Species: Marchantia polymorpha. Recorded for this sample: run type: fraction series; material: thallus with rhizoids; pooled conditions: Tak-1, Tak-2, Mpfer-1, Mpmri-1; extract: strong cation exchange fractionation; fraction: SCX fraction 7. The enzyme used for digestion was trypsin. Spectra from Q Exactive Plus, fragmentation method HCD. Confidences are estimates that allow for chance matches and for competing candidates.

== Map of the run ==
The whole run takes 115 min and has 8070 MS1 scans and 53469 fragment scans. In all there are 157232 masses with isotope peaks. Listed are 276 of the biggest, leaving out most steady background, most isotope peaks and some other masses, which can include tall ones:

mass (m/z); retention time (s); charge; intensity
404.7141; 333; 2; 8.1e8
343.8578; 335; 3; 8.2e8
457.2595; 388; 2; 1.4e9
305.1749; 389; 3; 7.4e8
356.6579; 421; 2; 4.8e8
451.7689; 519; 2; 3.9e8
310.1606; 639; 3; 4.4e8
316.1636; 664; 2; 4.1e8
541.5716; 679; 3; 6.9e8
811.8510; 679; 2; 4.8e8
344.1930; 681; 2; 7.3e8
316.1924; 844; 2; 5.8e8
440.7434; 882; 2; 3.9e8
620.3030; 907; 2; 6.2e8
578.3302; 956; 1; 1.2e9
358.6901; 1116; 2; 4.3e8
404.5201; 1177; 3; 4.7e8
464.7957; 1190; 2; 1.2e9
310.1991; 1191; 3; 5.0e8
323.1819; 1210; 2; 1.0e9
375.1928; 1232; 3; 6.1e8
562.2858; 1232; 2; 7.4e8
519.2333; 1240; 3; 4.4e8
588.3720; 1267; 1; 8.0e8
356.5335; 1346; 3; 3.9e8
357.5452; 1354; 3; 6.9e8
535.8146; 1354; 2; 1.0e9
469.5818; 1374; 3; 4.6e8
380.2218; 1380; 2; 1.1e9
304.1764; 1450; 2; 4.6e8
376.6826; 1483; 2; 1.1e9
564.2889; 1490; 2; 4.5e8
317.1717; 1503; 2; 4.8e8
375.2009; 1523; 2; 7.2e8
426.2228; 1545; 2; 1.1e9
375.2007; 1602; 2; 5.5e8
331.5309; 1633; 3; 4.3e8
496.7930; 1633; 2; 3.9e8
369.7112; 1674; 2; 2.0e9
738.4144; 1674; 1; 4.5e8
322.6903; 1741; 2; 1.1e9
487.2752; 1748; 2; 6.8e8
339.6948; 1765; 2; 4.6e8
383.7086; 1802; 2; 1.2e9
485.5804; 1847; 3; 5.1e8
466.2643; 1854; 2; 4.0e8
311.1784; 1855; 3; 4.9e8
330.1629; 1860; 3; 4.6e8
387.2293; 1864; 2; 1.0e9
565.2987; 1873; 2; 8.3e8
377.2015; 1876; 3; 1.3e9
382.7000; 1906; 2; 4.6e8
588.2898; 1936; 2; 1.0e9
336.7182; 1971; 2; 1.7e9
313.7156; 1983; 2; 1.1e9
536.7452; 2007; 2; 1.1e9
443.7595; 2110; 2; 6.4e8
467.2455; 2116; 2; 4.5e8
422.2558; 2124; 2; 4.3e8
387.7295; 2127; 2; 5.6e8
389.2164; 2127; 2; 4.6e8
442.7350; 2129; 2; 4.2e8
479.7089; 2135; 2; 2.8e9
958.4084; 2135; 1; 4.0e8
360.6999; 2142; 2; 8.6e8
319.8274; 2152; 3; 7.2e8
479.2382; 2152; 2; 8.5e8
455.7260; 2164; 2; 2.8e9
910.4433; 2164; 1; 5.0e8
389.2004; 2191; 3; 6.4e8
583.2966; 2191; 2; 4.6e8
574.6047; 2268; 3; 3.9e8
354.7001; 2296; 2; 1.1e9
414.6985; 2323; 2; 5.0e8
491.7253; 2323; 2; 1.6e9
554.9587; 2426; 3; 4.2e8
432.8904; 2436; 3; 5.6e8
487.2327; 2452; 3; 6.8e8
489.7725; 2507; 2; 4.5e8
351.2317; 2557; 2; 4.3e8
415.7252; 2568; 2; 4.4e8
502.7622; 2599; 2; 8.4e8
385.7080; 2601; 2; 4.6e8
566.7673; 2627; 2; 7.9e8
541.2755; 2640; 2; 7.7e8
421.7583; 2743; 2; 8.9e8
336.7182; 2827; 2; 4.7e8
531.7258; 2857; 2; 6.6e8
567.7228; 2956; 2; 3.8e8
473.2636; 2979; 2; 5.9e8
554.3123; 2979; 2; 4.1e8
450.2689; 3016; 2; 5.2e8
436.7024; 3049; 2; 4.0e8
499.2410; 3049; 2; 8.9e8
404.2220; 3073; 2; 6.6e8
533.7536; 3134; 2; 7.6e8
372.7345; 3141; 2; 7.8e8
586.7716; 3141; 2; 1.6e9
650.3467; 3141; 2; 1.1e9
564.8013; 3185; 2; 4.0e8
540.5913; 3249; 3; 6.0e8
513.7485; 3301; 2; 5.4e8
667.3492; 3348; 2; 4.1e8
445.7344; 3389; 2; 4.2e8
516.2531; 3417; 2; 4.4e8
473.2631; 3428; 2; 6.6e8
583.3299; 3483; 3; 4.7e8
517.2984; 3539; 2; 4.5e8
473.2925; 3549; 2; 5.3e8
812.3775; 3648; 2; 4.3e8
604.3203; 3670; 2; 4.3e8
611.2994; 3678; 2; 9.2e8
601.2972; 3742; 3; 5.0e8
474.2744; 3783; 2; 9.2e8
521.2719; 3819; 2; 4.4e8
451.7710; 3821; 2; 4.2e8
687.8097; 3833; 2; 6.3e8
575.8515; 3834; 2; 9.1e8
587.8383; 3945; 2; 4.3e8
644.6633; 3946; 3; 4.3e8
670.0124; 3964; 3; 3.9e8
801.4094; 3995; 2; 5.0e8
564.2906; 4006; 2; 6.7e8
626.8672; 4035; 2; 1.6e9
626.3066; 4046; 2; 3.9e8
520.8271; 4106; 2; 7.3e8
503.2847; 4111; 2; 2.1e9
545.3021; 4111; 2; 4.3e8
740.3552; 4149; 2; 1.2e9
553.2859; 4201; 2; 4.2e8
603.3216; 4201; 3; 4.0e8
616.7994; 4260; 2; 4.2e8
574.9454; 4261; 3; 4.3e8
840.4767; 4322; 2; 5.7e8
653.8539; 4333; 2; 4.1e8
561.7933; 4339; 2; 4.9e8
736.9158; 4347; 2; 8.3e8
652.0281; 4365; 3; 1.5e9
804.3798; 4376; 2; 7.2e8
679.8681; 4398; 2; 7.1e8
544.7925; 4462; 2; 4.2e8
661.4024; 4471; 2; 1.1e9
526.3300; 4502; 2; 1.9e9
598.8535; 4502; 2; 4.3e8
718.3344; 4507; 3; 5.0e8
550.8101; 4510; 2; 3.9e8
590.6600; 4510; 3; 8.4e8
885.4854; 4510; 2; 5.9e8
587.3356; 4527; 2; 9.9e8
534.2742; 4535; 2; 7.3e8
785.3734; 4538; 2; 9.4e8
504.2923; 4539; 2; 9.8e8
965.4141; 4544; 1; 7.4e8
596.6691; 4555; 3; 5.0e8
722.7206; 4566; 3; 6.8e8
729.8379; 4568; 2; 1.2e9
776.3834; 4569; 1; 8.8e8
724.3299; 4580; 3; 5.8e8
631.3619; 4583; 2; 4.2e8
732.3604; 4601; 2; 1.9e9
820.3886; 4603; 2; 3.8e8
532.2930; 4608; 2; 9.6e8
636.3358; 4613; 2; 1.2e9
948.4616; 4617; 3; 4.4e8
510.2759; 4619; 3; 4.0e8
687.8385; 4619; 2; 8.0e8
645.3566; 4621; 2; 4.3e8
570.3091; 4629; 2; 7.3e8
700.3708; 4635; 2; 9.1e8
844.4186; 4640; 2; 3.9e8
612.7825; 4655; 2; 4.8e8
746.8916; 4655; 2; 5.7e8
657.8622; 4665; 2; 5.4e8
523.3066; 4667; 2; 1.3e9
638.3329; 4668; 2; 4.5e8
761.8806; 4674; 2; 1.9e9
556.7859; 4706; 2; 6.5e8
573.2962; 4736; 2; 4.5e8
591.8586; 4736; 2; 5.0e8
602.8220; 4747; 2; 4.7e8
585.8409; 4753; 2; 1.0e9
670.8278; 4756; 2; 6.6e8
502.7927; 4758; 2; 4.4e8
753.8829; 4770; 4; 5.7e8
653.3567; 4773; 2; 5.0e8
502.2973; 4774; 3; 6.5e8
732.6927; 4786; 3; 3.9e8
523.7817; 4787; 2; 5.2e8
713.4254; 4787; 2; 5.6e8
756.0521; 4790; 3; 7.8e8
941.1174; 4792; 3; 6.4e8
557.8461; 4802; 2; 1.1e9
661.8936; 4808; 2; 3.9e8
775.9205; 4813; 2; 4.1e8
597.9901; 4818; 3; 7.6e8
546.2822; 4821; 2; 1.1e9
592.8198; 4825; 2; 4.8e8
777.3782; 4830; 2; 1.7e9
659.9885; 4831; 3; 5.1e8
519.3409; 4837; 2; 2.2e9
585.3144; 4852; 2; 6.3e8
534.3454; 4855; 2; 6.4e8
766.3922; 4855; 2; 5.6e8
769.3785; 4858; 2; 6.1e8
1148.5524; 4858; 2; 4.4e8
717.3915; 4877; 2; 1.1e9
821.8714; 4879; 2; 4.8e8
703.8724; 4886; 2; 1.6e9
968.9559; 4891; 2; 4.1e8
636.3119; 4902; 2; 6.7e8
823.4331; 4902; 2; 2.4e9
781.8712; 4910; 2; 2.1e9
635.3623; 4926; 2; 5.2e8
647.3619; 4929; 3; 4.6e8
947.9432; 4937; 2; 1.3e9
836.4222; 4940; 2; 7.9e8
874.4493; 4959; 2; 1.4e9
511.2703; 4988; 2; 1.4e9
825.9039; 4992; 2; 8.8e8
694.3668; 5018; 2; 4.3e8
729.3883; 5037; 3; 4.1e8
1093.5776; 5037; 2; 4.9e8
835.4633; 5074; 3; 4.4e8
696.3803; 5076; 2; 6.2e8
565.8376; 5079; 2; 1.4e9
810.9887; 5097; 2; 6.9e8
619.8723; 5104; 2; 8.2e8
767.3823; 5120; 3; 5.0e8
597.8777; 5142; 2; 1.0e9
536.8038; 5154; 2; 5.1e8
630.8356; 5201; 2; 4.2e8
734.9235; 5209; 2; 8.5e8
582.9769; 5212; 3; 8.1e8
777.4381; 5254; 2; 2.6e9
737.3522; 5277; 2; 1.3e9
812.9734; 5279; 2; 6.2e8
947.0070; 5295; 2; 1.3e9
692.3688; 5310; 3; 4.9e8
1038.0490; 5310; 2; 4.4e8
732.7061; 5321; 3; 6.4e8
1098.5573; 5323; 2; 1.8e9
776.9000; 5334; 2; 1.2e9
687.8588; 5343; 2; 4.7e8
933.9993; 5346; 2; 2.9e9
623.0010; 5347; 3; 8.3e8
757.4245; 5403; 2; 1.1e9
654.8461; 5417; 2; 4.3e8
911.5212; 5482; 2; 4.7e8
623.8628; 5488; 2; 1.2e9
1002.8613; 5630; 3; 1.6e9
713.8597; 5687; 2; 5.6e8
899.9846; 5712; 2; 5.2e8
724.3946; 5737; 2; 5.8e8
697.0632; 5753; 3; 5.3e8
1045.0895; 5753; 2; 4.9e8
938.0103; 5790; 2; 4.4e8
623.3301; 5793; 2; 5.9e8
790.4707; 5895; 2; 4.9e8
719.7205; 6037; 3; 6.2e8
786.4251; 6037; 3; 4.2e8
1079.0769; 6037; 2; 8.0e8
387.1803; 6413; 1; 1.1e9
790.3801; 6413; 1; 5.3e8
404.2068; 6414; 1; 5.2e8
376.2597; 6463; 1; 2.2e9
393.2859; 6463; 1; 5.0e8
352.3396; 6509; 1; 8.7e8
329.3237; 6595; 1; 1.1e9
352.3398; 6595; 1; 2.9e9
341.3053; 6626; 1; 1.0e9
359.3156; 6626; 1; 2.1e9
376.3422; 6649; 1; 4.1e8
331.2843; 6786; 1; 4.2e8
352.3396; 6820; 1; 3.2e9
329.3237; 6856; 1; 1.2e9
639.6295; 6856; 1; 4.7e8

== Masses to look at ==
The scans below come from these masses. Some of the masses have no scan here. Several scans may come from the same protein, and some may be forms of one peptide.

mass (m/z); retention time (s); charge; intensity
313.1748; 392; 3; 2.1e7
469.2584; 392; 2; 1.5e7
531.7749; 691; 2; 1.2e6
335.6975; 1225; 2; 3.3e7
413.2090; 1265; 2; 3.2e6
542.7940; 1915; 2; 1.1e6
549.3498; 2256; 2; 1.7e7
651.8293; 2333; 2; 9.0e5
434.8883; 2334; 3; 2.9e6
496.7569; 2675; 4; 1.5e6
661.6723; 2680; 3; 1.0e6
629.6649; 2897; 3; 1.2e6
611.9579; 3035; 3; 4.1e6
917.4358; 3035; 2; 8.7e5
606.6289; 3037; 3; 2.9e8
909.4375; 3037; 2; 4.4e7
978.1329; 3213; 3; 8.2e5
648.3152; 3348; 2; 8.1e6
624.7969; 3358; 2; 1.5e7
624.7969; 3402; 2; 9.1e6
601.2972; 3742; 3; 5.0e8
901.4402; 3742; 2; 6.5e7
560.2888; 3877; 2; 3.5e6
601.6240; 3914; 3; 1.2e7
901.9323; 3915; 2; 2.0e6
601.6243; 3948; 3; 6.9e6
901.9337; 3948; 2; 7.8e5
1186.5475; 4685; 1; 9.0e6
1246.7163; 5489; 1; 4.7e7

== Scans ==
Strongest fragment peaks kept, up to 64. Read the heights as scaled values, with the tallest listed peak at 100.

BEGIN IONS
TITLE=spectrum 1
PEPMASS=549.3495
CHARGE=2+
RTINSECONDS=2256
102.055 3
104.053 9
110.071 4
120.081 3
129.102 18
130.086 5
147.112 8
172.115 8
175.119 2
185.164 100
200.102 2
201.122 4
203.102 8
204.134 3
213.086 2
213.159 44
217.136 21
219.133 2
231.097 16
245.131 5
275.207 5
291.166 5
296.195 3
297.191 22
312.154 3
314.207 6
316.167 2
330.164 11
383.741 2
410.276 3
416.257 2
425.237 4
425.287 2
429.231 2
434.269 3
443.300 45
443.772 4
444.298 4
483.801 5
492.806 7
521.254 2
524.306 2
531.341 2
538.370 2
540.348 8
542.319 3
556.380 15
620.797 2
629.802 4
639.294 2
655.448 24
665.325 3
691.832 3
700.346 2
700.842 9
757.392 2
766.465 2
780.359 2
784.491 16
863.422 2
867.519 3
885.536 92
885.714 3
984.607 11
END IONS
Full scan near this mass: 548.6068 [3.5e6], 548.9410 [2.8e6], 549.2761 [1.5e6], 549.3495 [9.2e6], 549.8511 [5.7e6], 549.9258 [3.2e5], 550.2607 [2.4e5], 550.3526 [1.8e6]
Peak annotations:
y1 147.11
y2 275.21
y4 443.30
y5 556.38
y6 655.45
y7 784.49
y8 885.54
y9 984.61
y9++ 492.81
b2 213.16
b3 314.21
b5 542.32
y1-H2O 129.10
y1-NH3 130.09
y4-H2O 425.29
y7-H2O++ 383.74
y8-H2O++ 434.27
y9-H2O++ 483.80
b3-H2O 296.20
b4-H2O 425.24
b5-H2O 524.31
a2 185.16
p-H2O++ 540.35
int VT 201.12
int TE-CO 203.10
int TE-H2O 213.09
int TE 231.10
int PAK 297.19
int VTE-H2O 312.15
int VTE 330.16
int LPAK 410.28
int VTEV 429.23
immonium E 102.06
Plausible peptides: {"IVTEVLPAKK": 0.99}
From: peptide-methionine (S)-S-oxide reductase (AXG93_1913s1250, A0A176WK50)

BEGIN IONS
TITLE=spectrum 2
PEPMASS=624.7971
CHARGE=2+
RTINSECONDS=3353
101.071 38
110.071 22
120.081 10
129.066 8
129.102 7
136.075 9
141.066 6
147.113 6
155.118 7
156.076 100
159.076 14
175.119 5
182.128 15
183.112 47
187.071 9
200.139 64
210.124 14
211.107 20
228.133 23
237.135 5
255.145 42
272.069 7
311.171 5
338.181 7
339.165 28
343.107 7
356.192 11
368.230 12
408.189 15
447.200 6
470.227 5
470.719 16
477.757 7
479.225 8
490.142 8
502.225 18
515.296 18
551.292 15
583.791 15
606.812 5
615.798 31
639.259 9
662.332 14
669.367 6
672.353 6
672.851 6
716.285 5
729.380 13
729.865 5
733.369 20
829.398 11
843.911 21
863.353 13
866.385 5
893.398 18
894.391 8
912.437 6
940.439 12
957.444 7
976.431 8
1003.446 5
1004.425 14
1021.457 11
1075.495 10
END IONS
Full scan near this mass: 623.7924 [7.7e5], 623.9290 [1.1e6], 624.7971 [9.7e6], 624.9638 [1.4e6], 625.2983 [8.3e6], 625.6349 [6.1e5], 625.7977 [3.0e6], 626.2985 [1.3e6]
Peak annotations:
y1 156.08
y2 255.15
y3 368.23
y4 515.30
y5 662.33
y6 733.37
y7 893.40
y7++ 447.20
y8 1021.46
b2 228.13
b3 356.19
y2-H2O 237.14
y6-CH4SO 669.37
y7-CH4SO 829.40
y8-NH3 1004.43
b2-H2O 210.12
b2-NH3 211.11
b3-H2O 338.18
b3-NH3 339.17
b6-H2O 716.29
b7-H2O 863.35
b8-H2O 976.43
b9-H2O 1075.50
a1 101.07
a2 200.14
immonium H 110.07
immonium F 120.08
Plausible peptides: {"QVQC[+57.0215]AM[+15.9949]FIVH": 0.99}
From: Ribulose bisphosphate carboxylase small subunit, chloroplastic (RBCS, A0A176WD83)

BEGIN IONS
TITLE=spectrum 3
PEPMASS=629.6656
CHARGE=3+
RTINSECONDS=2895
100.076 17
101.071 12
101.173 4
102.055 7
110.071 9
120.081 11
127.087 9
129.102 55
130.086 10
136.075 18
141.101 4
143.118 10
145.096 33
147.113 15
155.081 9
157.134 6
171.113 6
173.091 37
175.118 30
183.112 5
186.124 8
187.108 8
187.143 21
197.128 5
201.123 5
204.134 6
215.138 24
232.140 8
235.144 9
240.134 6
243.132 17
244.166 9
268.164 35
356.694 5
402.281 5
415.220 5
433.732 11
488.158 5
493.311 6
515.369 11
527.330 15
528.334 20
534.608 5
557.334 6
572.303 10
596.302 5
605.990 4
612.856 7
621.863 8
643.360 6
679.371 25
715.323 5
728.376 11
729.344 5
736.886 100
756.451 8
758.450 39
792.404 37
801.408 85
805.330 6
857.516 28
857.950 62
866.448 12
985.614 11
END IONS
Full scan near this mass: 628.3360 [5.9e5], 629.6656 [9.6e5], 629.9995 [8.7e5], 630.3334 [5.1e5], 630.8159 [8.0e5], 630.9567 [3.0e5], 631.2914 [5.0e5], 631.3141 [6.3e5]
Peak annotations: nothing assigned
Plausible peptides: unknown

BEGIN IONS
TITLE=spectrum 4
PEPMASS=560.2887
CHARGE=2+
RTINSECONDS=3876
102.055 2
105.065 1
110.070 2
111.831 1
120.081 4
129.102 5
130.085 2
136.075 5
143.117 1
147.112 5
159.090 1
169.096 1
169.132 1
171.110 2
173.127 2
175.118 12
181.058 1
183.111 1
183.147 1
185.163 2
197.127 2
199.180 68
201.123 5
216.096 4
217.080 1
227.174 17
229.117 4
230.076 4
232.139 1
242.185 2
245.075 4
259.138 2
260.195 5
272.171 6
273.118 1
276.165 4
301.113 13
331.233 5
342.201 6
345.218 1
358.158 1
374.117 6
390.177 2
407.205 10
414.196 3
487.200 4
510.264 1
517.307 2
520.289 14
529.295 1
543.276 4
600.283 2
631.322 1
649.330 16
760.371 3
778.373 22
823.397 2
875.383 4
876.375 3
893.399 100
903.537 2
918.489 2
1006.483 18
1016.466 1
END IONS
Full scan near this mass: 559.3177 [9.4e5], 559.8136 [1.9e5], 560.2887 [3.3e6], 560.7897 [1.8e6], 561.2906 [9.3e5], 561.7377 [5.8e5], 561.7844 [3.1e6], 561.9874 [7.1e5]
Peak annotations:
y1 175.12
y2 276.17
y3 407.21
y4 520.29
y5 649.33
y6 778.37
y7 893.40
y8 1006.48
b2 227.17
b3 342.20
b5 600.28
y2-NH3 259.14
y3-NH3 390.18
y5-H2O 631.32
y7-H2O 875.38
y7-NH3 876.38
a2 199.18
int LD-CO 201.12
int DE-CO 217.08
int LD 229.12
int DE 245.08
int LDE 358.16
int DEE 374.12
int LDEE 487.20
immonium E 102.06
Plausible peptides: {"LLDEEIMTR": 0.99}
From: PA domain-containing protein (AXG93_1040s1470, A0A176VGA4)

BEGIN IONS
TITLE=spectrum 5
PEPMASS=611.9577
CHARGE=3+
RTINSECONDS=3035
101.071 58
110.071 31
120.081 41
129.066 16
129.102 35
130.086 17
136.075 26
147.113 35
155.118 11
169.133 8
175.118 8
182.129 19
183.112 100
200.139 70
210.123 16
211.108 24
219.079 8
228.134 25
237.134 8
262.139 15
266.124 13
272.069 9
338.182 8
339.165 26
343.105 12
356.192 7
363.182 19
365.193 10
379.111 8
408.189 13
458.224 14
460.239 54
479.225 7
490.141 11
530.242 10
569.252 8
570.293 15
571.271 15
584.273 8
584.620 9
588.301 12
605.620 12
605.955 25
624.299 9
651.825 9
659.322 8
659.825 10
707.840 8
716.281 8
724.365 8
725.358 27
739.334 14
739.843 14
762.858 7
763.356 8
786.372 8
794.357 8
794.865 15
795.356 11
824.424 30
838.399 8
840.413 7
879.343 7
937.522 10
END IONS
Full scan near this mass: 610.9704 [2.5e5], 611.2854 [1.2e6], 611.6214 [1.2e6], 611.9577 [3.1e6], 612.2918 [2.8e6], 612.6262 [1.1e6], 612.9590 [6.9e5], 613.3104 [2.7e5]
Relative to scan 2, the neutral mass is about 585.27 Da heavier. Shared peaks include scan 2's b2 and b3. Shifted by that mass, divided by the ion's charge: scan 2's y7++ to 739.84 (y12++ here).
Peak annotations:
y1 147.11
y2 262.14
y3 363.18
y4 460.24
y5 588.30
y6 725.36
y7 824.42
y10++ 624.30
y11++ 659.83
y12++ 739.84
b2 228.13
b3 356.19
y1-H2O 129.10
y1-NH3 130.09
y5-H2O 570.29
y5-NH3 571.27
y13-H2O++ 794.87
y13-NH3++ 795.36
b2-H2O 210.12
b2-NH3 211.11
b3-H2O 338.18
b3-NH3 339.17
b5-H2O 569.25
b7-H2O 879.34
a1 101.07
a2 200.14
p-H2O+++ 605.96
int VH 237.13
int HQ 266.12
int VHQ 365.19
immonium H 110.07
immonium F 120.08
Plausible peptides: {"QVQC[+57.0215]AM[+31.9898]FIVHQPTDK": 0.90}
From: Ribulose bisphosphate carboxylase small subunit, chloroplastic (RBCS, A0A176WD83)

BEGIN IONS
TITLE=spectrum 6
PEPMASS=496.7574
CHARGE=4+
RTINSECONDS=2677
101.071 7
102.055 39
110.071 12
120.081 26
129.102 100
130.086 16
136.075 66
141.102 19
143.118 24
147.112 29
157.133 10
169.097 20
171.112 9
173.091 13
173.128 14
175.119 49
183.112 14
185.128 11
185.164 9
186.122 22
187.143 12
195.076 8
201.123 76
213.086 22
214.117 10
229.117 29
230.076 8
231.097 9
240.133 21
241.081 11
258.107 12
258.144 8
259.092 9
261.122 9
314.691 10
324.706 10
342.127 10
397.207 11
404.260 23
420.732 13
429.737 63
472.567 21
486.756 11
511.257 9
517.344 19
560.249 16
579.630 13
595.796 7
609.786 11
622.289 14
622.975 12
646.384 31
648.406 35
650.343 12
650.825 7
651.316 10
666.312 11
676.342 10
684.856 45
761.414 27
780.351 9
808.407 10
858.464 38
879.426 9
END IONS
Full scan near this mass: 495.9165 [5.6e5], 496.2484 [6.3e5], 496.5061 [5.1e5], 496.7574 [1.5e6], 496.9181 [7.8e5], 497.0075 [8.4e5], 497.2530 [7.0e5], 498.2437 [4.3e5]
Peak annotations:
y1 175.12
y3 404.26
y4 517.34
y5 646.38
y6 761.41
y7 858.46
y7++ 429.74
y8++ 486.76
y12++ 684.86
b2 229.12
y5-H2O++ 314.69
y7-H2O++ 420.73
y12-NH3++ 676.34
a2 201.12
int PDE 342.13
int PALD 397.21
immonium E 102.06
Plausible peptides: {"VEEEKPALDNPDEITKR with an M+1 precursor": 0.99}
From: SAM-dependent MTase RsmB/NOP-type domain-containing protein (Mp_6g01460, A0AAF6BME7)

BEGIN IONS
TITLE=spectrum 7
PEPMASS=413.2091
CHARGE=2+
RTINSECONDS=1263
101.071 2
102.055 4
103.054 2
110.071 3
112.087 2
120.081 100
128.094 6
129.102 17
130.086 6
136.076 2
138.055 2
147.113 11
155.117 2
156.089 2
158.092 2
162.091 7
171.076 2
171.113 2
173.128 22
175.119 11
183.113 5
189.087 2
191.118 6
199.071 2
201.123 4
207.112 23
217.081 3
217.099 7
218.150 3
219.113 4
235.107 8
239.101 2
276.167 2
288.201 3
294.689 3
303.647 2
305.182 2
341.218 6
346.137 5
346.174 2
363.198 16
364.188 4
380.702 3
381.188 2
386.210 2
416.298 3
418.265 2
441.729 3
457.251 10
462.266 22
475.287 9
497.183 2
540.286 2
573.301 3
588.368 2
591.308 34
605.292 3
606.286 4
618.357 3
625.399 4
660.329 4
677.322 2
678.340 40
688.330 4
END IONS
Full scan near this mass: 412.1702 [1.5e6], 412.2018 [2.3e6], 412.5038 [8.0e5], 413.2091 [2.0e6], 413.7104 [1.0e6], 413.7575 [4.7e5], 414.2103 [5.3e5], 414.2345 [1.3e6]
Peak annotations:
y1 175.12
y2 276.17
y3 363.20
y4 462.27
y5 591.31
y6 678.34
b2 235.11
y1-NH3 158.09
y3-NH3 346.17
y5-H2O 573.30
y6-H2O 660.33
b2-H2O 217.10
b3-H2O 346.14
a2 207.11
int ST-H2O 171.08
int ST 189.09
int SE-H2O 199.07
int SE 217.08
immonium E 102.06
immonium R-NH3 112.09
immonium F 120.08
Plausible peptides: {"FSEVSTR": 0.99}
From: Acyl-[acyl-carrier-protein] hydrolase (AXG93_4284s1070, A0A176VS64)

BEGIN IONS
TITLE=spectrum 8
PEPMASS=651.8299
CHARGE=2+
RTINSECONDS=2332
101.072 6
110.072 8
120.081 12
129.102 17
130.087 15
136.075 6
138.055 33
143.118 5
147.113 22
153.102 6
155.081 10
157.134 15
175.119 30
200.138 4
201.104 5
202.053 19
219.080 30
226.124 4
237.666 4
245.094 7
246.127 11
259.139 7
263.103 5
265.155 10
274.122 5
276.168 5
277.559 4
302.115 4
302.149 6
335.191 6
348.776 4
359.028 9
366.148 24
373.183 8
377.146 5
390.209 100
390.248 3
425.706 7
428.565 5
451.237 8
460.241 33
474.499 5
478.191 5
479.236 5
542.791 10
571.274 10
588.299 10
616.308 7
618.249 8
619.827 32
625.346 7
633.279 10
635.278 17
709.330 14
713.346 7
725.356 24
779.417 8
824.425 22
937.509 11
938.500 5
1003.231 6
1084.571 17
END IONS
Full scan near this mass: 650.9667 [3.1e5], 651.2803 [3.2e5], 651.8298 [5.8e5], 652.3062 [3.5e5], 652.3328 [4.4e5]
Compared with scan 5, this peptide measures about 531.21 Da lighter. Shared peaks include scan 5's y1, y4, y5, y6 and y7.
Peak annotations:
y1 147.11
y4 460.24
y5 588.30
y6 725.36
y7 824.43
y8 937.51
y9 1084.57
y9++ 542.79
y10++ 616.31
b2 219.08
b3 366.15
b4 479.24
y1-H2O 129.10
y1-NH3 130.09
y5-NH3 571.27
b2-CH4SO 155.08
b3-CH4SO 302.15
b7-CH4SO 779.42
a4 451.24
p-CH4SO++ 619.83
immonium Q 101.07
immonium H 110.07
immonium F 120.08
Plausible peptides: {"AM[+15.9949]FIVHQPTDK": 0.99}
From: Ribulose bisphosphate carboxylase small subunit, chloroplastic (RBCS, A0A176WD83)

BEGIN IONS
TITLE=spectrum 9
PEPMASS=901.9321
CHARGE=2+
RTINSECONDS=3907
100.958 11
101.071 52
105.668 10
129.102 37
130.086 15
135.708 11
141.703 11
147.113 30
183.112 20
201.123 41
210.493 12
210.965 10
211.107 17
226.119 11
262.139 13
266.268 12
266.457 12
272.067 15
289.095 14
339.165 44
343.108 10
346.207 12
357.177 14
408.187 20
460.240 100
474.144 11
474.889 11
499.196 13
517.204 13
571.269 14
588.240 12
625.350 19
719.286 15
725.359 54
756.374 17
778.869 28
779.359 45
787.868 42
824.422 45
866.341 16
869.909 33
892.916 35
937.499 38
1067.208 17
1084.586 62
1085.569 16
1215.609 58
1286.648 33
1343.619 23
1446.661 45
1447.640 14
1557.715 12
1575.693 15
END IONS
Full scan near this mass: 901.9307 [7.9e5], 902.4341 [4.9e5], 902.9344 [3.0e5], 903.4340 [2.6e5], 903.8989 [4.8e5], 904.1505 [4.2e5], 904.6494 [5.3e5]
Against scan 5, this peptide measures about 31.00 Da lighter. Recurring here: scan 5's y1, y2, y4, y6 and y7.
Peak annotations:
y1 147.11
y2 262.14
y4 460.24
y6 725.36
y7 824.42
y8 937.50
y9 1084.59
y10 1215.61
y11 1286.65
y12 1446.66
y13++ 787.87
b3 357.18
b4 517.20
b5 588.24
b6 719.29
b7 866.34
b11 1343.62
y1-H2O 129.10
y1-NH3 130.09
y5-NH3 571.27
y13-NH3 1557.72
y13-H2O++ 778.87
y13-NH3++ 779.36
b2-H2O 211.11
b3-H2O 339.17
b4-H2O 499.20
a2 201.12
p-H2O++ 892.92
int QP 226.12
int QC[+57.0215] 289.10
immonium Q 101.07
Plausible peptides: {"Q[+0.9840]VQC[+57.0215]AMFIVHQPTDK": 0.99}
From: Ribulose bisphosphate carboxylase small subunit, chloroplastic (RBCS, A0A176WD83)

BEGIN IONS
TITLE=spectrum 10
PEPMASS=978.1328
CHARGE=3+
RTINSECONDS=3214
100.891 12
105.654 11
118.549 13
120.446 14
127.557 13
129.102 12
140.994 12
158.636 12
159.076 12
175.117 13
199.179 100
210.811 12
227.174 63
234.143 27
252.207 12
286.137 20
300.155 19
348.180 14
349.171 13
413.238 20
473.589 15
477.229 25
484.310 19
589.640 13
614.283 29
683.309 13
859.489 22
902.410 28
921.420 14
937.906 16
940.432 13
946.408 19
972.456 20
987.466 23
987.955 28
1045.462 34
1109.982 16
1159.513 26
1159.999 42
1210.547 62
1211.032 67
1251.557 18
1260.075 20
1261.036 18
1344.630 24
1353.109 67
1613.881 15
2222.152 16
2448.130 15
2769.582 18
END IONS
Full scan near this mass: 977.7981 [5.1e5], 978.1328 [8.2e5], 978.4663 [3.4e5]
Peak annotations:
y2 234.14
y3 349.17
y4 477.23
y5 614.28
y11 1159.51
y18++ 987.96
y19++ 1045.46
y21++ 1160.00
y22++ 1210.55
y23++ 1260.08
y25++ 1353.11
y25+++ 902.41
b2 227.17
b4 413.24
b18++ 972.46
y1-H2O 129.10
y17-H2O++ 921.42
y23-NH3++ 1251.56
a2 199.18
int GEV 286.14
int LGE 300.16
Plausible peptides: {"LLGEVTTQDDKIDESQNGSSSLHQDSK with an M+1 precursor": 0.90}
From: AMP-activated protein kinase glycogen-binding domain-containing protein (Mp_7g03320, A0AAF6BVQ0)

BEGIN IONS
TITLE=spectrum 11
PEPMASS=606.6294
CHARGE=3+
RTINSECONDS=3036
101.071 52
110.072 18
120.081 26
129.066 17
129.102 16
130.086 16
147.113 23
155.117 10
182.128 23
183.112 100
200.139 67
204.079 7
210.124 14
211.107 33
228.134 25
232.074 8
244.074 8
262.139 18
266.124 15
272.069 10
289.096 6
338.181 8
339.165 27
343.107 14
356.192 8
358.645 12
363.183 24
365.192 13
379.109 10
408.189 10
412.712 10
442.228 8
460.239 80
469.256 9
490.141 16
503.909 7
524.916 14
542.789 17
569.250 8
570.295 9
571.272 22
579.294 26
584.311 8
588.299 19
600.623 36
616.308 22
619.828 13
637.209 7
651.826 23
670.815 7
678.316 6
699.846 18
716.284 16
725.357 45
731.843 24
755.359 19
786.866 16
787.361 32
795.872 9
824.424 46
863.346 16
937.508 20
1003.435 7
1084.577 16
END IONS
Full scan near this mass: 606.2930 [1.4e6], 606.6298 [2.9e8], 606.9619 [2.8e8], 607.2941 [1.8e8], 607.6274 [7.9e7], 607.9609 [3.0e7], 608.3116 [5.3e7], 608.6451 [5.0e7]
Against scan 8, the neutral mass is about 515.22 Da heavier. The peaks in common include scan 8's y4, y5, y6, y7, y8, y9, y9++ and y10++.
Peak annotations:
y1 147.11
y2 262.14
y3 363.18
y4 460.24
y5 588.30
y6 725.36
y7 824.42
y7++ 412.71
y8 937.51
y8++ 469.26
y9 1084.58
y9++ 542.79
y10++ 616.31
y11++ 651.83
y12++ 731.84
y13++ 795.87
b2 228.13
b3 356.19
y1-H2O 129.10
y1-NH3 130.09
y4-H2O 442.23
y5-NH3 571.27
y10-CH4SO++ 584.31
y11-CH4SO++ 619.83
y12-CH4SO++ 699.85
y13-H2O++ 786.87
y13-NH3++ 787.36
b2-H2O 210.12
b2-NH3 211.11
b3-H2O 338.18
b3-NH3 339.17
b5-H2O 569.25
b6-H2O 716.28
b7-H2O 863.35
b11-H2O++ 670.82
a1 101.07
a2 200.14
p-H2O+++ 600.62
int C[+57.0215]A-CO 204.08
int C[+57.0215]A 232.07
int HQ 266.12
int QC[+57.0215] 289.10
int VHQ 365.19
int C[+57.0215]AM[+15.9949] 379.11
immonium H 110.07
immonium F 120.08
Plausible peptides: {"QVQC[+57.0215]AM[+15.9949]FIVHQPTDK": 0.99}
From: Ribulose bisphosphate carboxylase small subunit, chloroplastic (RBCS, A0A176WD83)

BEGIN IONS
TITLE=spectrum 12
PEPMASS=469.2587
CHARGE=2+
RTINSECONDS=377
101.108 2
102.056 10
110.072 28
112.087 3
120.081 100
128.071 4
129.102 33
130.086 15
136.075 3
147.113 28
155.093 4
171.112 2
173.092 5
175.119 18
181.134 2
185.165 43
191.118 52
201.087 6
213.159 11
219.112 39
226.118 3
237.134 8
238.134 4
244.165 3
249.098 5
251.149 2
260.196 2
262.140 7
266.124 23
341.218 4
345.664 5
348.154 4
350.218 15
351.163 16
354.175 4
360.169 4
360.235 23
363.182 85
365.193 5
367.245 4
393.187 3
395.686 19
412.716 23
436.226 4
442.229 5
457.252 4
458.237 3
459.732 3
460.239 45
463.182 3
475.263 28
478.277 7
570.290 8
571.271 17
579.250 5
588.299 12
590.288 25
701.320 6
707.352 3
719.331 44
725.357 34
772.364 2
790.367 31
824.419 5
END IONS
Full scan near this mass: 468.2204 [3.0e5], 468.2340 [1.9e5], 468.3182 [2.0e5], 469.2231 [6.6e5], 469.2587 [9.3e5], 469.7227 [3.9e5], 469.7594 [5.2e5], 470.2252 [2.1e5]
Compared with scan 8, this peptide measures about 365.14 Da lighter. Recurring here: that scan's y1, y4, y5, y6 and y7.
Peak annotations:
y1 147.11
y2 262.14
y4 460.24
y5 588.30
y6 725.36
y7 824.42
y7++ 412.72
b2 213.16
b3 350.22
b4 478.28
y1-H2O 129.10
y1-NH3 130.09
y4-H2O 442.23
y5-H2O 570.29
y5-NH3 571.27
y6-H2O 707.35
y6-H2O++ 354.18
a2 185.17
int QP 226.12
int VH 237.13
int HQ 266.12
int VHQ 365.19
immonium K 101.11
immonium H 110.07
Plausible peptides: {"IVHQPTDK": 0.99}
From: Ribulose bisphosphate carboxylase small subunit, chloroplastic (RBCS, A0A176WD83)

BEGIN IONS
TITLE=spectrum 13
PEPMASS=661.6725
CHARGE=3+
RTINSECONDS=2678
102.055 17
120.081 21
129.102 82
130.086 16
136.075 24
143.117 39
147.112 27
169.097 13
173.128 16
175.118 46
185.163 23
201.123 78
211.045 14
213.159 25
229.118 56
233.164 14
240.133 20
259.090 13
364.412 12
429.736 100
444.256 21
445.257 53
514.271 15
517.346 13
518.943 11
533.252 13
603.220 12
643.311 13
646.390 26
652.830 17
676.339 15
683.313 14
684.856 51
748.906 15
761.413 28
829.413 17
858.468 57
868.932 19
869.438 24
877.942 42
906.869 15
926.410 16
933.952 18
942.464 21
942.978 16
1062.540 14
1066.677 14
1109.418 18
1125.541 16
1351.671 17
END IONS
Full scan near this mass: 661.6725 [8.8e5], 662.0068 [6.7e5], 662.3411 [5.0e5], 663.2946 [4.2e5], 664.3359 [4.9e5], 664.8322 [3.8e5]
Peak annotations:
y1 175.12
y4 517.35
y5 646.39
y6 761.41
y7 858.47
y7++ 429.74
y12++ 684.86
y13++ 748.91
y15++ 877.94
y16++ 942.46
b2 229.12
b10 1125.54
y12-NH3 1351.67
y12-NH3++ 676.34
y15-NH3++ 869.44
y16-NH3++ 933.95
a2 201.12
int PA 169.10
int EE 259.09
immonium E 102.06
Plausible peptides: {"VEEEKPALDNPDEITKR": 0.99}
From: SAM-dependent MTase RsmB/NOP-type domain-containing protein (Mp_6g01460, A0AAF6BME7)

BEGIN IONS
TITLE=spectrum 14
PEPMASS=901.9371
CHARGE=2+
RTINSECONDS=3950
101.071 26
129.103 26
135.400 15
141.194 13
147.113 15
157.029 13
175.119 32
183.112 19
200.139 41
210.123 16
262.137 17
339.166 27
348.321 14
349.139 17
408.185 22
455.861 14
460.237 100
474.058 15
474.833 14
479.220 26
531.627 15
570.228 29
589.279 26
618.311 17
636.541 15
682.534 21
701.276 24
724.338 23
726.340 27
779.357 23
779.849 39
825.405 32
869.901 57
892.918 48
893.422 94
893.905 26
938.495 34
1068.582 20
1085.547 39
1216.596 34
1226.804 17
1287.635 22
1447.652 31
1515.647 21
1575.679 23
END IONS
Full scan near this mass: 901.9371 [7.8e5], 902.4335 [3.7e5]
The same precursor as scan 9. A modification may sit on another residue here, which would move the fragments between the two sites. The peaks in common include that scan's y1, y2 and y4.
Peak annotations:
y1 147.11
y2 262.14
y4 460.24
y5 589.28
y6 726.34
y7 825.41
y8 938.50
y9 1085.55
y10 1216.60
y11 1287.64
y12 1447.65
y12++ 724.34
y1-H2O 129.10
y13-H2O++ 779.36
y13-NH3++ 779.85
b2-H2O 210.12
b3-NH3 339.17
b5-NH3 570.23
b6-NH3 701.28
a1 101.07
a2 200.14
p-H2O++ 892.92
p-NH3++ 893.42
Plausible peptides: {"QVQC[+57.0215]AMFIVHQ[+0.9840]PTDK": 0.90}
From: Ribulose bisphosphate carboxylase small subunit, chloroplastic (RBCS, A0A176WD83)

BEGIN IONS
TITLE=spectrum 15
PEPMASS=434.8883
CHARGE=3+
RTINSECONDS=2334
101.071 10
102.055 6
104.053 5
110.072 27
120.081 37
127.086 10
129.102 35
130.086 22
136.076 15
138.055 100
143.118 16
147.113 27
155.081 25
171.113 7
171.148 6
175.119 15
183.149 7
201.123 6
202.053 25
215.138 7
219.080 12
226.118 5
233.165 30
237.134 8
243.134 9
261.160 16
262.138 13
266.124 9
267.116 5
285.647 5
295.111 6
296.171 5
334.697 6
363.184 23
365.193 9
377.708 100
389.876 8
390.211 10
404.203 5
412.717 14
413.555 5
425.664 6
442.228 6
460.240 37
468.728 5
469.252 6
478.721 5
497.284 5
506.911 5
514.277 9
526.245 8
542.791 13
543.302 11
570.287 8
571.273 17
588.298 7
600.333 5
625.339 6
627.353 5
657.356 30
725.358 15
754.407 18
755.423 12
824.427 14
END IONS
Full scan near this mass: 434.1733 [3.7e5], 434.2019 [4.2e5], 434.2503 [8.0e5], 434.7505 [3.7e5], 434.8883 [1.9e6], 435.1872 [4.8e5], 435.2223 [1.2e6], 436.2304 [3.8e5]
Same neutral mass as scan 8, at another charge and at about the same time. Recurring here: scan 8's b2, y1, y4, y5, y6, y7 and y9++.
Peak annotations:
y1 147.11
y2 262.14
y3 363.18
y4 460.24
y5 588.30
y6 725.36
y7 824.43
y7++ 412.72
y9++ 542.79
b2 219.08
y1-H2O 129.10
y1-NH3 130.09
y4-H2O 442.23
y5-H2O 570.29
y5-NH3 571.27
y5-H2O++ 285.65
y7-NH3++ 404.20
b2-CH4SO 155.08
p-CH4SO+++ 413.56
int VHQ 365.19
int FIVH 497.28
immonium Q 101.07
immonium M 104.05
immonium H 110.07
immonium F 120.08
Plausible peptides: {"AM[+15.9949]FIVHQPTDK": 0.99}
From: Ribulose bisphosphate carboxylase small subunit, chloroplastic (RBCS, A0A176WD83)

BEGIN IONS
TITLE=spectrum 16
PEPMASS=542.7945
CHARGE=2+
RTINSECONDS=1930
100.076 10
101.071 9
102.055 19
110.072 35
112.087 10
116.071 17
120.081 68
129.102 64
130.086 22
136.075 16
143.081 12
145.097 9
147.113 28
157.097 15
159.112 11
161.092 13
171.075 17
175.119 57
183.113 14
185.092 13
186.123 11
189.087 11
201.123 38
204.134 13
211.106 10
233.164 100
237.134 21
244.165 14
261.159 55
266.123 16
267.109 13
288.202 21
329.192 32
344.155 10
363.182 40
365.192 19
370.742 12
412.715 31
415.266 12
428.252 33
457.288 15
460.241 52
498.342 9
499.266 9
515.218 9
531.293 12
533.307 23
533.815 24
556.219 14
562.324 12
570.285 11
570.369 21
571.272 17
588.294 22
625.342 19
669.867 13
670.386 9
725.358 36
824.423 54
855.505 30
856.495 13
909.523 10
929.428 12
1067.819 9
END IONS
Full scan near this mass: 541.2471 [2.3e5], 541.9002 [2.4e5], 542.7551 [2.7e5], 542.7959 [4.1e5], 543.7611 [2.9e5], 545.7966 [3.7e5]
Against scan 12, the neutral mass is about 147.07 Da heavier. Shared peaks include that scan's y1, y4, y5, y6, y7 and y7++. Moved by the same mass: that scan's b4 to 625.34 (b5 here).
Peak annotations:
y1 147.11
y3 363.18
y4 460.24
y5 588.29
y6 725.36
y7 824.42
y7++ 412.72
b2 261.16
b5 625.34
y1-H2O 129.10
y1-NH3 130.09
y5-H2O 570.29
y5-NH3 571.27
a2 233.16
int VH 237.13
int HQ 266.12
int VHQ 365.19
immonium Q 101.07
immonium H 110.07
immonium F 120.08
Plausible peptides: {"FIVHQPTDK": 0.99}
From: Ribulose bisphosphate carboxylase small subunit, chloroplastic (RBCS, A0A176WD83)

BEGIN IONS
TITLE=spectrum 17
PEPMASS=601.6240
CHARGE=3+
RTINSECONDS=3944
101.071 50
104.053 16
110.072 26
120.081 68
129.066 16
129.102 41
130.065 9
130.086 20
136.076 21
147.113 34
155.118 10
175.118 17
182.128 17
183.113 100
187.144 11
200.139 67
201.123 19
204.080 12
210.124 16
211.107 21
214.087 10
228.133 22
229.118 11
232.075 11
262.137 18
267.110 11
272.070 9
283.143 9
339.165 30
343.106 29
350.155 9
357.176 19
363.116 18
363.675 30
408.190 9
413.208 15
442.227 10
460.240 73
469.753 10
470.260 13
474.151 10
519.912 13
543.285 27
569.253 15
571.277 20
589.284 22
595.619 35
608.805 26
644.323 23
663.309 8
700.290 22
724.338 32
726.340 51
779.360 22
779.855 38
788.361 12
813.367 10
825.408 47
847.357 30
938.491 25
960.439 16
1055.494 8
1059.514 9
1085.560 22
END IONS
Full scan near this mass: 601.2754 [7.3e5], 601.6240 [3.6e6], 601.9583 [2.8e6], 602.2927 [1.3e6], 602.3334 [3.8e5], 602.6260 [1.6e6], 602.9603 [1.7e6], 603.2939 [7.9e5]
Same neutral mass as scan 9, in a different charge state. A modification may sit on another residue here, which would move the fragments between the two sites. Shared peaks include scan 9's y1, y2 and y4.
Peak annotations:
y1 147.11
y2 262.14
y4 460.24
y5 589.28
y6 726.34
y6++ 363.68
y7 825.41
y7++ 413.21
y8 938.49
y8++ 469.75
y9 1085.56
y9++ 543.29
y10++ 608.81
y11++ 644.32
y12++ 724.34
y13++ 788.36
b2 228.13
y1-H2O 129.10
y1-NH3 130.09
y4-H2O 442.23
y5-H2O 571.28
y13-H2O++ 779.36
y13-NH3++ 779.86
b2-H2O 210.12
b2-NH3 211.11
b3-NH3 339.17
b5-H2O 569.25
b6-H2O 700.29
b7-H2O 847.36
b8-H2O 960.44
b9-H2O 1059.51
b11-H2O++ 663.31
a1 101.07
a2 200.14
p-H2O+++ 595.62
int C[+57.0215]A-CO 204.08
int C[+57.0215]A 232.08
int HQ[+0.9840] 267.11
int AMF 350.16
int C[+57.0215]AM 363.12
immonium M 104.05
immonium H 110.07
immonium F 120.08
Plausible peptides: {"QVQC[+57.0215]AMFIVHQ[+0.9840]PTDK": 0.99}
From: Ribulose bisphosphate carboxylase small subunit, chloroplastic (RBCS, A0A176WD83)

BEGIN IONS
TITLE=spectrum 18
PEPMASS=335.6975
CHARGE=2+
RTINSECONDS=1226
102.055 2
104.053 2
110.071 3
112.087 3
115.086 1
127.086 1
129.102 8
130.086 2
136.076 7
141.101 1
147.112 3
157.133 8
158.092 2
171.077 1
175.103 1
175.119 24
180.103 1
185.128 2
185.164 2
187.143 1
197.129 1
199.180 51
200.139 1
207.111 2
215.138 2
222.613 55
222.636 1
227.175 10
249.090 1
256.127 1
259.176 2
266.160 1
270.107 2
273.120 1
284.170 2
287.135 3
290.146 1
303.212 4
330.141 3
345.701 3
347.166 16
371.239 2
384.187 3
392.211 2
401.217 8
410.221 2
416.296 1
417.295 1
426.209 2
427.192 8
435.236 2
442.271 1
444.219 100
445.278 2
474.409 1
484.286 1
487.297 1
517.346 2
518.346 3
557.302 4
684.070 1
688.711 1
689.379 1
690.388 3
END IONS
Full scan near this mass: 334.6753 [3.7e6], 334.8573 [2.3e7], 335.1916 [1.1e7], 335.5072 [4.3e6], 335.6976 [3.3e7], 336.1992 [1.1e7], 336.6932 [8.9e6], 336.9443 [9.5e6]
Peak annotations: nothing assigned
Plausible peptides: unidentified

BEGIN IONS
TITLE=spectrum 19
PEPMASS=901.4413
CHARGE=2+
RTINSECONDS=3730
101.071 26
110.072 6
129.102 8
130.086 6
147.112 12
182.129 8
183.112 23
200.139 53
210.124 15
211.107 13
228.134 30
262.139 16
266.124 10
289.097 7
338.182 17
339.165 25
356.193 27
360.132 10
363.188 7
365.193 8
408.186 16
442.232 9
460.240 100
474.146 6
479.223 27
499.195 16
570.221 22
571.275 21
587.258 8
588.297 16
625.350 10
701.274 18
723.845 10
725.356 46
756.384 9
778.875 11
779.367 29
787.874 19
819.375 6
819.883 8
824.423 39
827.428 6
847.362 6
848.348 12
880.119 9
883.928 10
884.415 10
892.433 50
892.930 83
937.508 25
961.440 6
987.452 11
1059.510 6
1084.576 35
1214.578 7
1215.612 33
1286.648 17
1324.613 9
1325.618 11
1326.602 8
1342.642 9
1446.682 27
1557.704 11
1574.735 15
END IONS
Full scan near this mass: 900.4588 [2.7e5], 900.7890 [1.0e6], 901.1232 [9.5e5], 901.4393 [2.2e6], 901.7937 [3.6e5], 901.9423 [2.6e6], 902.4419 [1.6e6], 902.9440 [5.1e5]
Against scan 9, this peptide measures about 0.98 Da lighter. Shared peaks include that scan's y6, y7, y8, y9, y10, y11, y12 and y13++. Shifted by that mass: scan 9's b3 to 356.19, b5 to 587.26, b11 to 1342.64.
Peak annotations:
y1 147.11
y2 262.14
y3 363.19
y4 460.24
y5 588.30
y6 725.36
y7 824.42
y8 937.51
y9 1084.58
y10 1215.61
y11 1286.65
y12 1446.68
y12++ 723.85
y13 1574.74
y13++ 787.87
b2 228.13
b3 356.19
b5 587.26
b10 1214.58
b11 1342.64
y1-H2O 129.10
y1-NH3 130.09
y4-H2O 442.23
y5-NH3 571.28
y13-NH3 1557.70
y13-H2O++ 778.88
y13-NH3++ 779.37
b2-H2O 210.12
b2-NH3 211.11
b3-H2O 338.18
b3-NH3 339.17
b4-NH3 499.20
b6-NH3 701.27
b7-H2O 847.36
b7-NH3 848.35
b9-H2O 1059.51
b11-NH3 1325.62
b14-H2O++ 819.38
a1 101.07
a2 200.14
p-H2O++ 892.43
p-NH3++ 892.93
int HQ 266.12
int QC[+57.0215] 289.10
int QC[+57.0215]A 360.13
int VHQ 365.19
immonium H 110.07
b14-H2O++ M+1 819.88
Plausible peptides: {"QVQC[+57.0215]AMFIVHQPTDK": 0.99}
From: Ribulose bisphosphate carboxylase small subunit, chloroplastic (RBCS, A0A176WD83)

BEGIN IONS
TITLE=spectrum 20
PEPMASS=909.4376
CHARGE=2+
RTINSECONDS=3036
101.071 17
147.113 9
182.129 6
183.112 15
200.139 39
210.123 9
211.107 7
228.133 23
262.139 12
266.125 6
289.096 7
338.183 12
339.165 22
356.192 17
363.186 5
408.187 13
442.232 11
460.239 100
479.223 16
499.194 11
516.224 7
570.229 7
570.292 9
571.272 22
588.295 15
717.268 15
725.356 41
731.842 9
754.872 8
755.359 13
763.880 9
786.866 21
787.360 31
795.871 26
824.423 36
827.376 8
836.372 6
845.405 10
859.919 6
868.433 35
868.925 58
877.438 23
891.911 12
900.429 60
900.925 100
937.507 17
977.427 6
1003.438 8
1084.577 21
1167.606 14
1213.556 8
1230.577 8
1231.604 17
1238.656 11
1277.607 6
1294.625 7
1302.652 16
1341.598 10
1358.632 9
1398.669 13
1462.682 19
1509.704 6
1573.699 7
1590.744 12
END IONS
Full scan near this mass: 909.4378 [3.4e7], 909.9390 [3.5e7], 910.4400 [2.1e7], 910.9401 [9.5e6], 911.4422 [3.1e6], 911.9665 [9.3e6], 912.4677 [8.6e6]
Same neutral mass as scan 11, in a different charge state and at about the same time. Recurring here: that scan's y4, y5, y6, y7, y8, y9, y12++ and y13++.
Peak annotations:
y1 147.11
y2 262.14
y3 363.19
y4 460.24
y5 588.30
y6 725.36
y7 824.42
y8 937.51
y9 1084.58
y10 1231.60
y11 1302.65
y12 1462.68
y12++ 731.84
y13 1590.74
y13++ 795.87
y14++ 845.41
b2 228.13
b3 356.19
b4 516.22
b10 1230.58
b11 1358.63
y4-H2O 442.23
y5-H2O 570.29
y5-NH3 571.27
y10-CH4SO 1167.61
y11-CH4SO 1238.66
y13-NH3 1573.70
y13-H2O++ 786.87
y13-NH3++ 787.36
b2-H2O 210.12
b2-NH3 211.11
b3-H2O 338.18
b3-NH3 339.17
b4-NH3 499.19
b5-NH3 570.23
b6-NH3 717.27
b8-NH3 977.43
b10-NH3 1213.56
b11-CH4SO 1294.63
b11-NH3 1341.60
b14-H2O++ 827.38
a1 101.07
a2 200.14
p-CH4SO++ 877.44
p-H2O++ 900.43
p-NH3++ 900.93
int HQ 266.13
int QC[+57.0215] 289.10
Plausible peptides: {"QVQC[+57.0215]AM[+15.9949]FIVHQPTDK": 0.99}
From: Ribulose bisphosphate carboxylase small subunit, chloroplastic (RBCS, A0A176WD83)

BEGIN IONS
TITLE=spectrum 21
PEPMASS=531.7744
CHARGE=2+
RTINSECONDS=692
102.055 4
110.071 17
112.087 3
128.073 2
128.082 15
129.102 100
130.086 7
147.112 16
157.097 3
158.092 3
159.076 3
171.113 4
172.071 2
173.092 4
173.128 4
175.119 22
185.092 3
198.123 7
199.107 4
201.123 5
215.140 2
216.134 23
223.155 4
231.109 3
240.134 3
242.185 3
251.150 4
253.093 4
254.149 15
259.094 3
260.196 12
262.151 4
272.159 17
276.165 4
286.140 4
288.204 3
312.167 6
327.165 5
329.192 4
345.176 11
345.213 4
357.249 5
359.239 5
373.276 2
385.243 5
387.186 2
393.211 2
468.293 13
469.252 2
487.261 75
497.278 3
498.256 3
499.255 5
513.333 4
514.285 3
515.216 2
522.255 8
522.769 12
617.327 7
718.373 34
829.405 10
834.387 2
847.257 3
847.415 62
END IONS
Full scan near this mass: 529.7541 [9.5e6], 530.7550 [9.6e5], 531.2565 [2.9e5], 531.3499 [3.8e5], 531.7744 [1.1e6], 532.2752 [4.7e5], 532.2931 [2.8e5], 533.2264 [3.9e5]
Peak annotations:
y1 175.12
y2 288.20
y3 359.24
y5 617.33
y6 718.37
y7 847.42
b2 216.13
b3 345.18
y1-NH3 158.09
y7-H2O 829.41
b2-H2O 198.12
b2-NH3 199.11
b3-H2O 327.17
p-H2O++ 522.77
immonium E 102.06
immonium R-NH3 112.09
Plausible peptides: {"SKETEEALR": 0.99}
From: CCZ1/INTU/HSP4 first Longin domain-containing protein (Mp_6g12850, A0AAF6BRF3)

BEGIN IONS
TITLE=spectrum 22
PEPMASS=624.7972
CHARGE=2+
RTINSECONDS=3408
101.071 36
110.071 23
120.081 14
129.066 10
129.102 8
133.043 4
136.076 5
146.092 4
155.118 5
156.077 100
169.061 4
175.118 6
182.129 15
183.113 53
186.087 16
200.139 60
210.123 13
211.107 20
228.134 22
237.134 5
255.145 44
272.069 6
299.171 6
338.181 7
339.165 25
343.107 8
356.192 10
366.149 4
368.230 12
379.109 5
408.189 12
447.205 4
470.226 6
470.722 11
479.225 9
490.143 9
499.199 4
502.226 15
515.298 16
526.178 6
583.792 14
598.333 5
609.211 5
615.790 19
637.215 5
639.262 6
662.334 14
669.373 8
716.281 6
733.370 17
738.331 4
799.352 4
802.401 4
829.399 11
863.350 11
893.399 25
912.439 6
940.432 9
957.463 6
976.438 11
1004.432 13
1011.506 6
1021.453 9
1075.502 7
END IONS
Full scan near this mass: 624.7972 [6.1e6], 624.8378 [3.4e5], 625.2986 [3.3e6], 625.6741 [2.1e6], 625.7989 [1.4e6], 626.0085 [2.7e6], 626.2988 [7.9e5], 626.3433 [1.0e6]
The same precursor as scan 2. Shared peaks include that scan's y2, y3, y4, y5, y6, y7, y7++ and y8.
Peak annotations:
y1 156.08
y2 255.15
y3 368.23
y4 515.30
y5 662.33
y6 733.37
y7 893.40
y7++ 447.21
y8 1021.45
b2 228.13
b3 356.19
y2-H2O 237.13
y5-CH4SO 598.33
y6-CH4SO 669.37
y7-CH4SO 829.40
y8-CH4SO 957.46
y8-NH3 1004.43
b2-H2O 210.12
b2-NH3 211.11
b3-H2O 338.18
b3-NH3 339.17
b4-NH3 499.20
b6-H2O 716.28
b7-H2O 863.35
b8-H2O 976.44
b9-H2O 1075.50
a1 101.07
a2 200.14
p-H2O++ 615.79
int AM[+15.9949]F 366.15
int C[+57.0215]AM[+15.9949] 379.11
int C[+57.0215]AM[+15.9949]F 526.18
immonium H 110.07
immonium F 120.08
immonium C(cam) 133.04
Plausible peptides: {"QVQC[+57.0215]AM[+15.9949]FIVH": 0.99}
From: Ribulose bisphosphate carboxylase small subunit, chloroplastic (RBCS, A0A176WD83)

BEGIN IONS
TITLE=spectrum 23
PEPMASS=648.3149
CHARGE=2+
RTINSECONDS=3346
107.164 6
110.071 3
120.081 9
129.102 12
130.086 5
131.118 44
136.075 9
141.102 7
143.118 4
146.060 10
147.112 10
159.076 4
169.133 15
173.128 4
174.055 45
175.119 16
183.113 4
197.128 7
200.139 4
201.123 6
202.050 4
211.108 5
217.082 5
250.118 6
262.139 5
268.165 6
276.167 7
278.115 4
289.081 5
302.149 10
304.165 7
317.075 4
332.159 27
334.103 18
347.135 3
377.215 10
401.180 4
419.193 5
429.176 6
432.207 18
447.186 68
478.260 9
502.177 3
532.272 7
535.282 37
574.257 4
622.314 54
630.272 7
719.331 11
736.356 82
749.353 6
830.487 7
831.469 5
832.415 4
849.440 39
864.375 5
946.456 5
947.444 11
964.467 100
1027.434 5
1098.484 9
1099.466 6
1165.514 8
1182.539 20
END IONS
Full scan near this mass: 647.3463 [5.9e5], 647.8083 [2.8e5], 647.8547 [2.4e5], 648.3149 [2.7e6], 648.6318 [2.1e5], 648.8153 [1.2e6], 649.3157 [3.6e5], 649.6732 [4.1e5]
Peak annotations: nothing assigned
Plausible peptides: no peptide assigned

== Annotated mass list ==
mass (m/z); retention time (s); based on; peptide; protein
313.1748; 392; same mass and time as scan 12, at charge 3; IVHQPTDK; RBCS
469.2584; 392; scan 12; IVHQPTDK; RBCS
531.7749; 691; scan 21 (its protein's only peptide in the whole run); SKETEEALR; CCZ1/INTU/HSP4 first Longin domain-containing protein (A0AAF6BRF3) (rests on one peptide)
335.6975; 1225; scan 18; unknown; -
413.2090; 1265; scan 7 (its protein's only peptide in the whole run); FSEVSTR; Acyl-[acyl-carrier-protein] hydrolase (A0A176VS64) (rests on one peptide)
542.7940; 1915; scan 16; FIVHQPTDK; RBCS
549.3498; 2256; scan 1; IVTEVLPAKK; peptide-methionine (S)-S-oxide reductase (A0A176WK50)
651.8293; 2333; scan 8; AM[+15.9949]FIVHQPTDK; RBCS
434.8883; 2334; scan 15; AM[+15.9949]FIVHQPTDK; RBCS
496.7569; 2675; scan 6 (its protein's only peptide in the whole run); VEEEKPALDNPDEITKR with an M+1 precursor; SAM-dependent MTase RsmB/NOP-type domain-containing protein (A0AAF6BME7) (rests on one peptide)
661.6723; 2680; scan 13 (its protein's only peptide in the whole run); VEEEKPALDNPDEITKR; SAM-dependent MTase RsmB/NOP-type domain-containing protein (A0AAF6BME7) (rests on one peptide)
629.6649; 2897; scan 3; unknown; -
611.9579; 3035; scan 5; QVQC[+57.0215]AM[+31.9898]FIVHQPTDK; RBCS
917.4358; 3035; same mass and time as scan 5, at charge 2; QVQC[+57.0215]AM[+31.9898]FIVHQPTDK; RBCS
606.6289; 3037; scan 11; QVQC[+57.0215]AM[+15.9949]FIVHQPTDK; RBCS
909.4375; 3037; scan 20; QVQC[+57.0215]AM[+15.9949]FIVHQPTDK; RBCS
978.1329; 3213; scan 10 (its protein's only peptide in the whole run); LLGEVTTQDDKIDESQNGSSSLHQDSK with an M+1 precursor; AMP-activated protein kinase glycogen-binding domain-containing protein (A0AAF6BVQ0) (rests on one peptide)
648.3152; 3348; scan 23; unknown; -
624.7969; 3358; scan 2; QVQC[+57.0215]AM[+15.9949]FIVH; RBCS
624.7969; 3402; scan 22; QVQC[+57.0215]AM[+15.9949]FIVH; RBCS
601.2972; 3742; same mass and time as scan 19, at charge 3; QVQC[+57.0215]AMFIVHQPTDK; RBCS
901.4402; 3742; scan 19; QVQC[+57.0215]AMFIVHQPTDK; RBCS
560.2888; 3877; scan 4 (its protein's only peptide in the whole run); LLDEEIMTR; PA domain-containing protein (A0A176VGA4) (rests on one peptide)
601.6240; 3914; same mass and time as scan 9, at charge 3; Q[+0.9840]VQC[+57.0215]AMFIVHQPTDK; RBCS
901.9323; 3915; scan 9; Q[+0.9840]VQC[+57.0215]AMFIVHQPTDK; RBCS
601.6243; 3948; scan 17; QVQC[+57.0215]AMFIVHQ[+0.9840]PTDK; RBCS
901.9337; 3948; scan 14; QVQC[+57.0215]AMFIVHQ[+0.9840]PTDK; RBCS
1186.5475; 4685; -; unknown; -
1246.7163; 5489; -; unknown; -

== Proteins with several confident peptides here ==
- Scans 2, 5, 8, 9, 11, 12, 14, 15, 16, 17, 19, 20 and 22: 5 peptides of Ribulose bisphosphate carboxylase small subunit, chloroplastic (RBCS, A0A176WD83). These scans cover residues 168-182 of its 182 residues.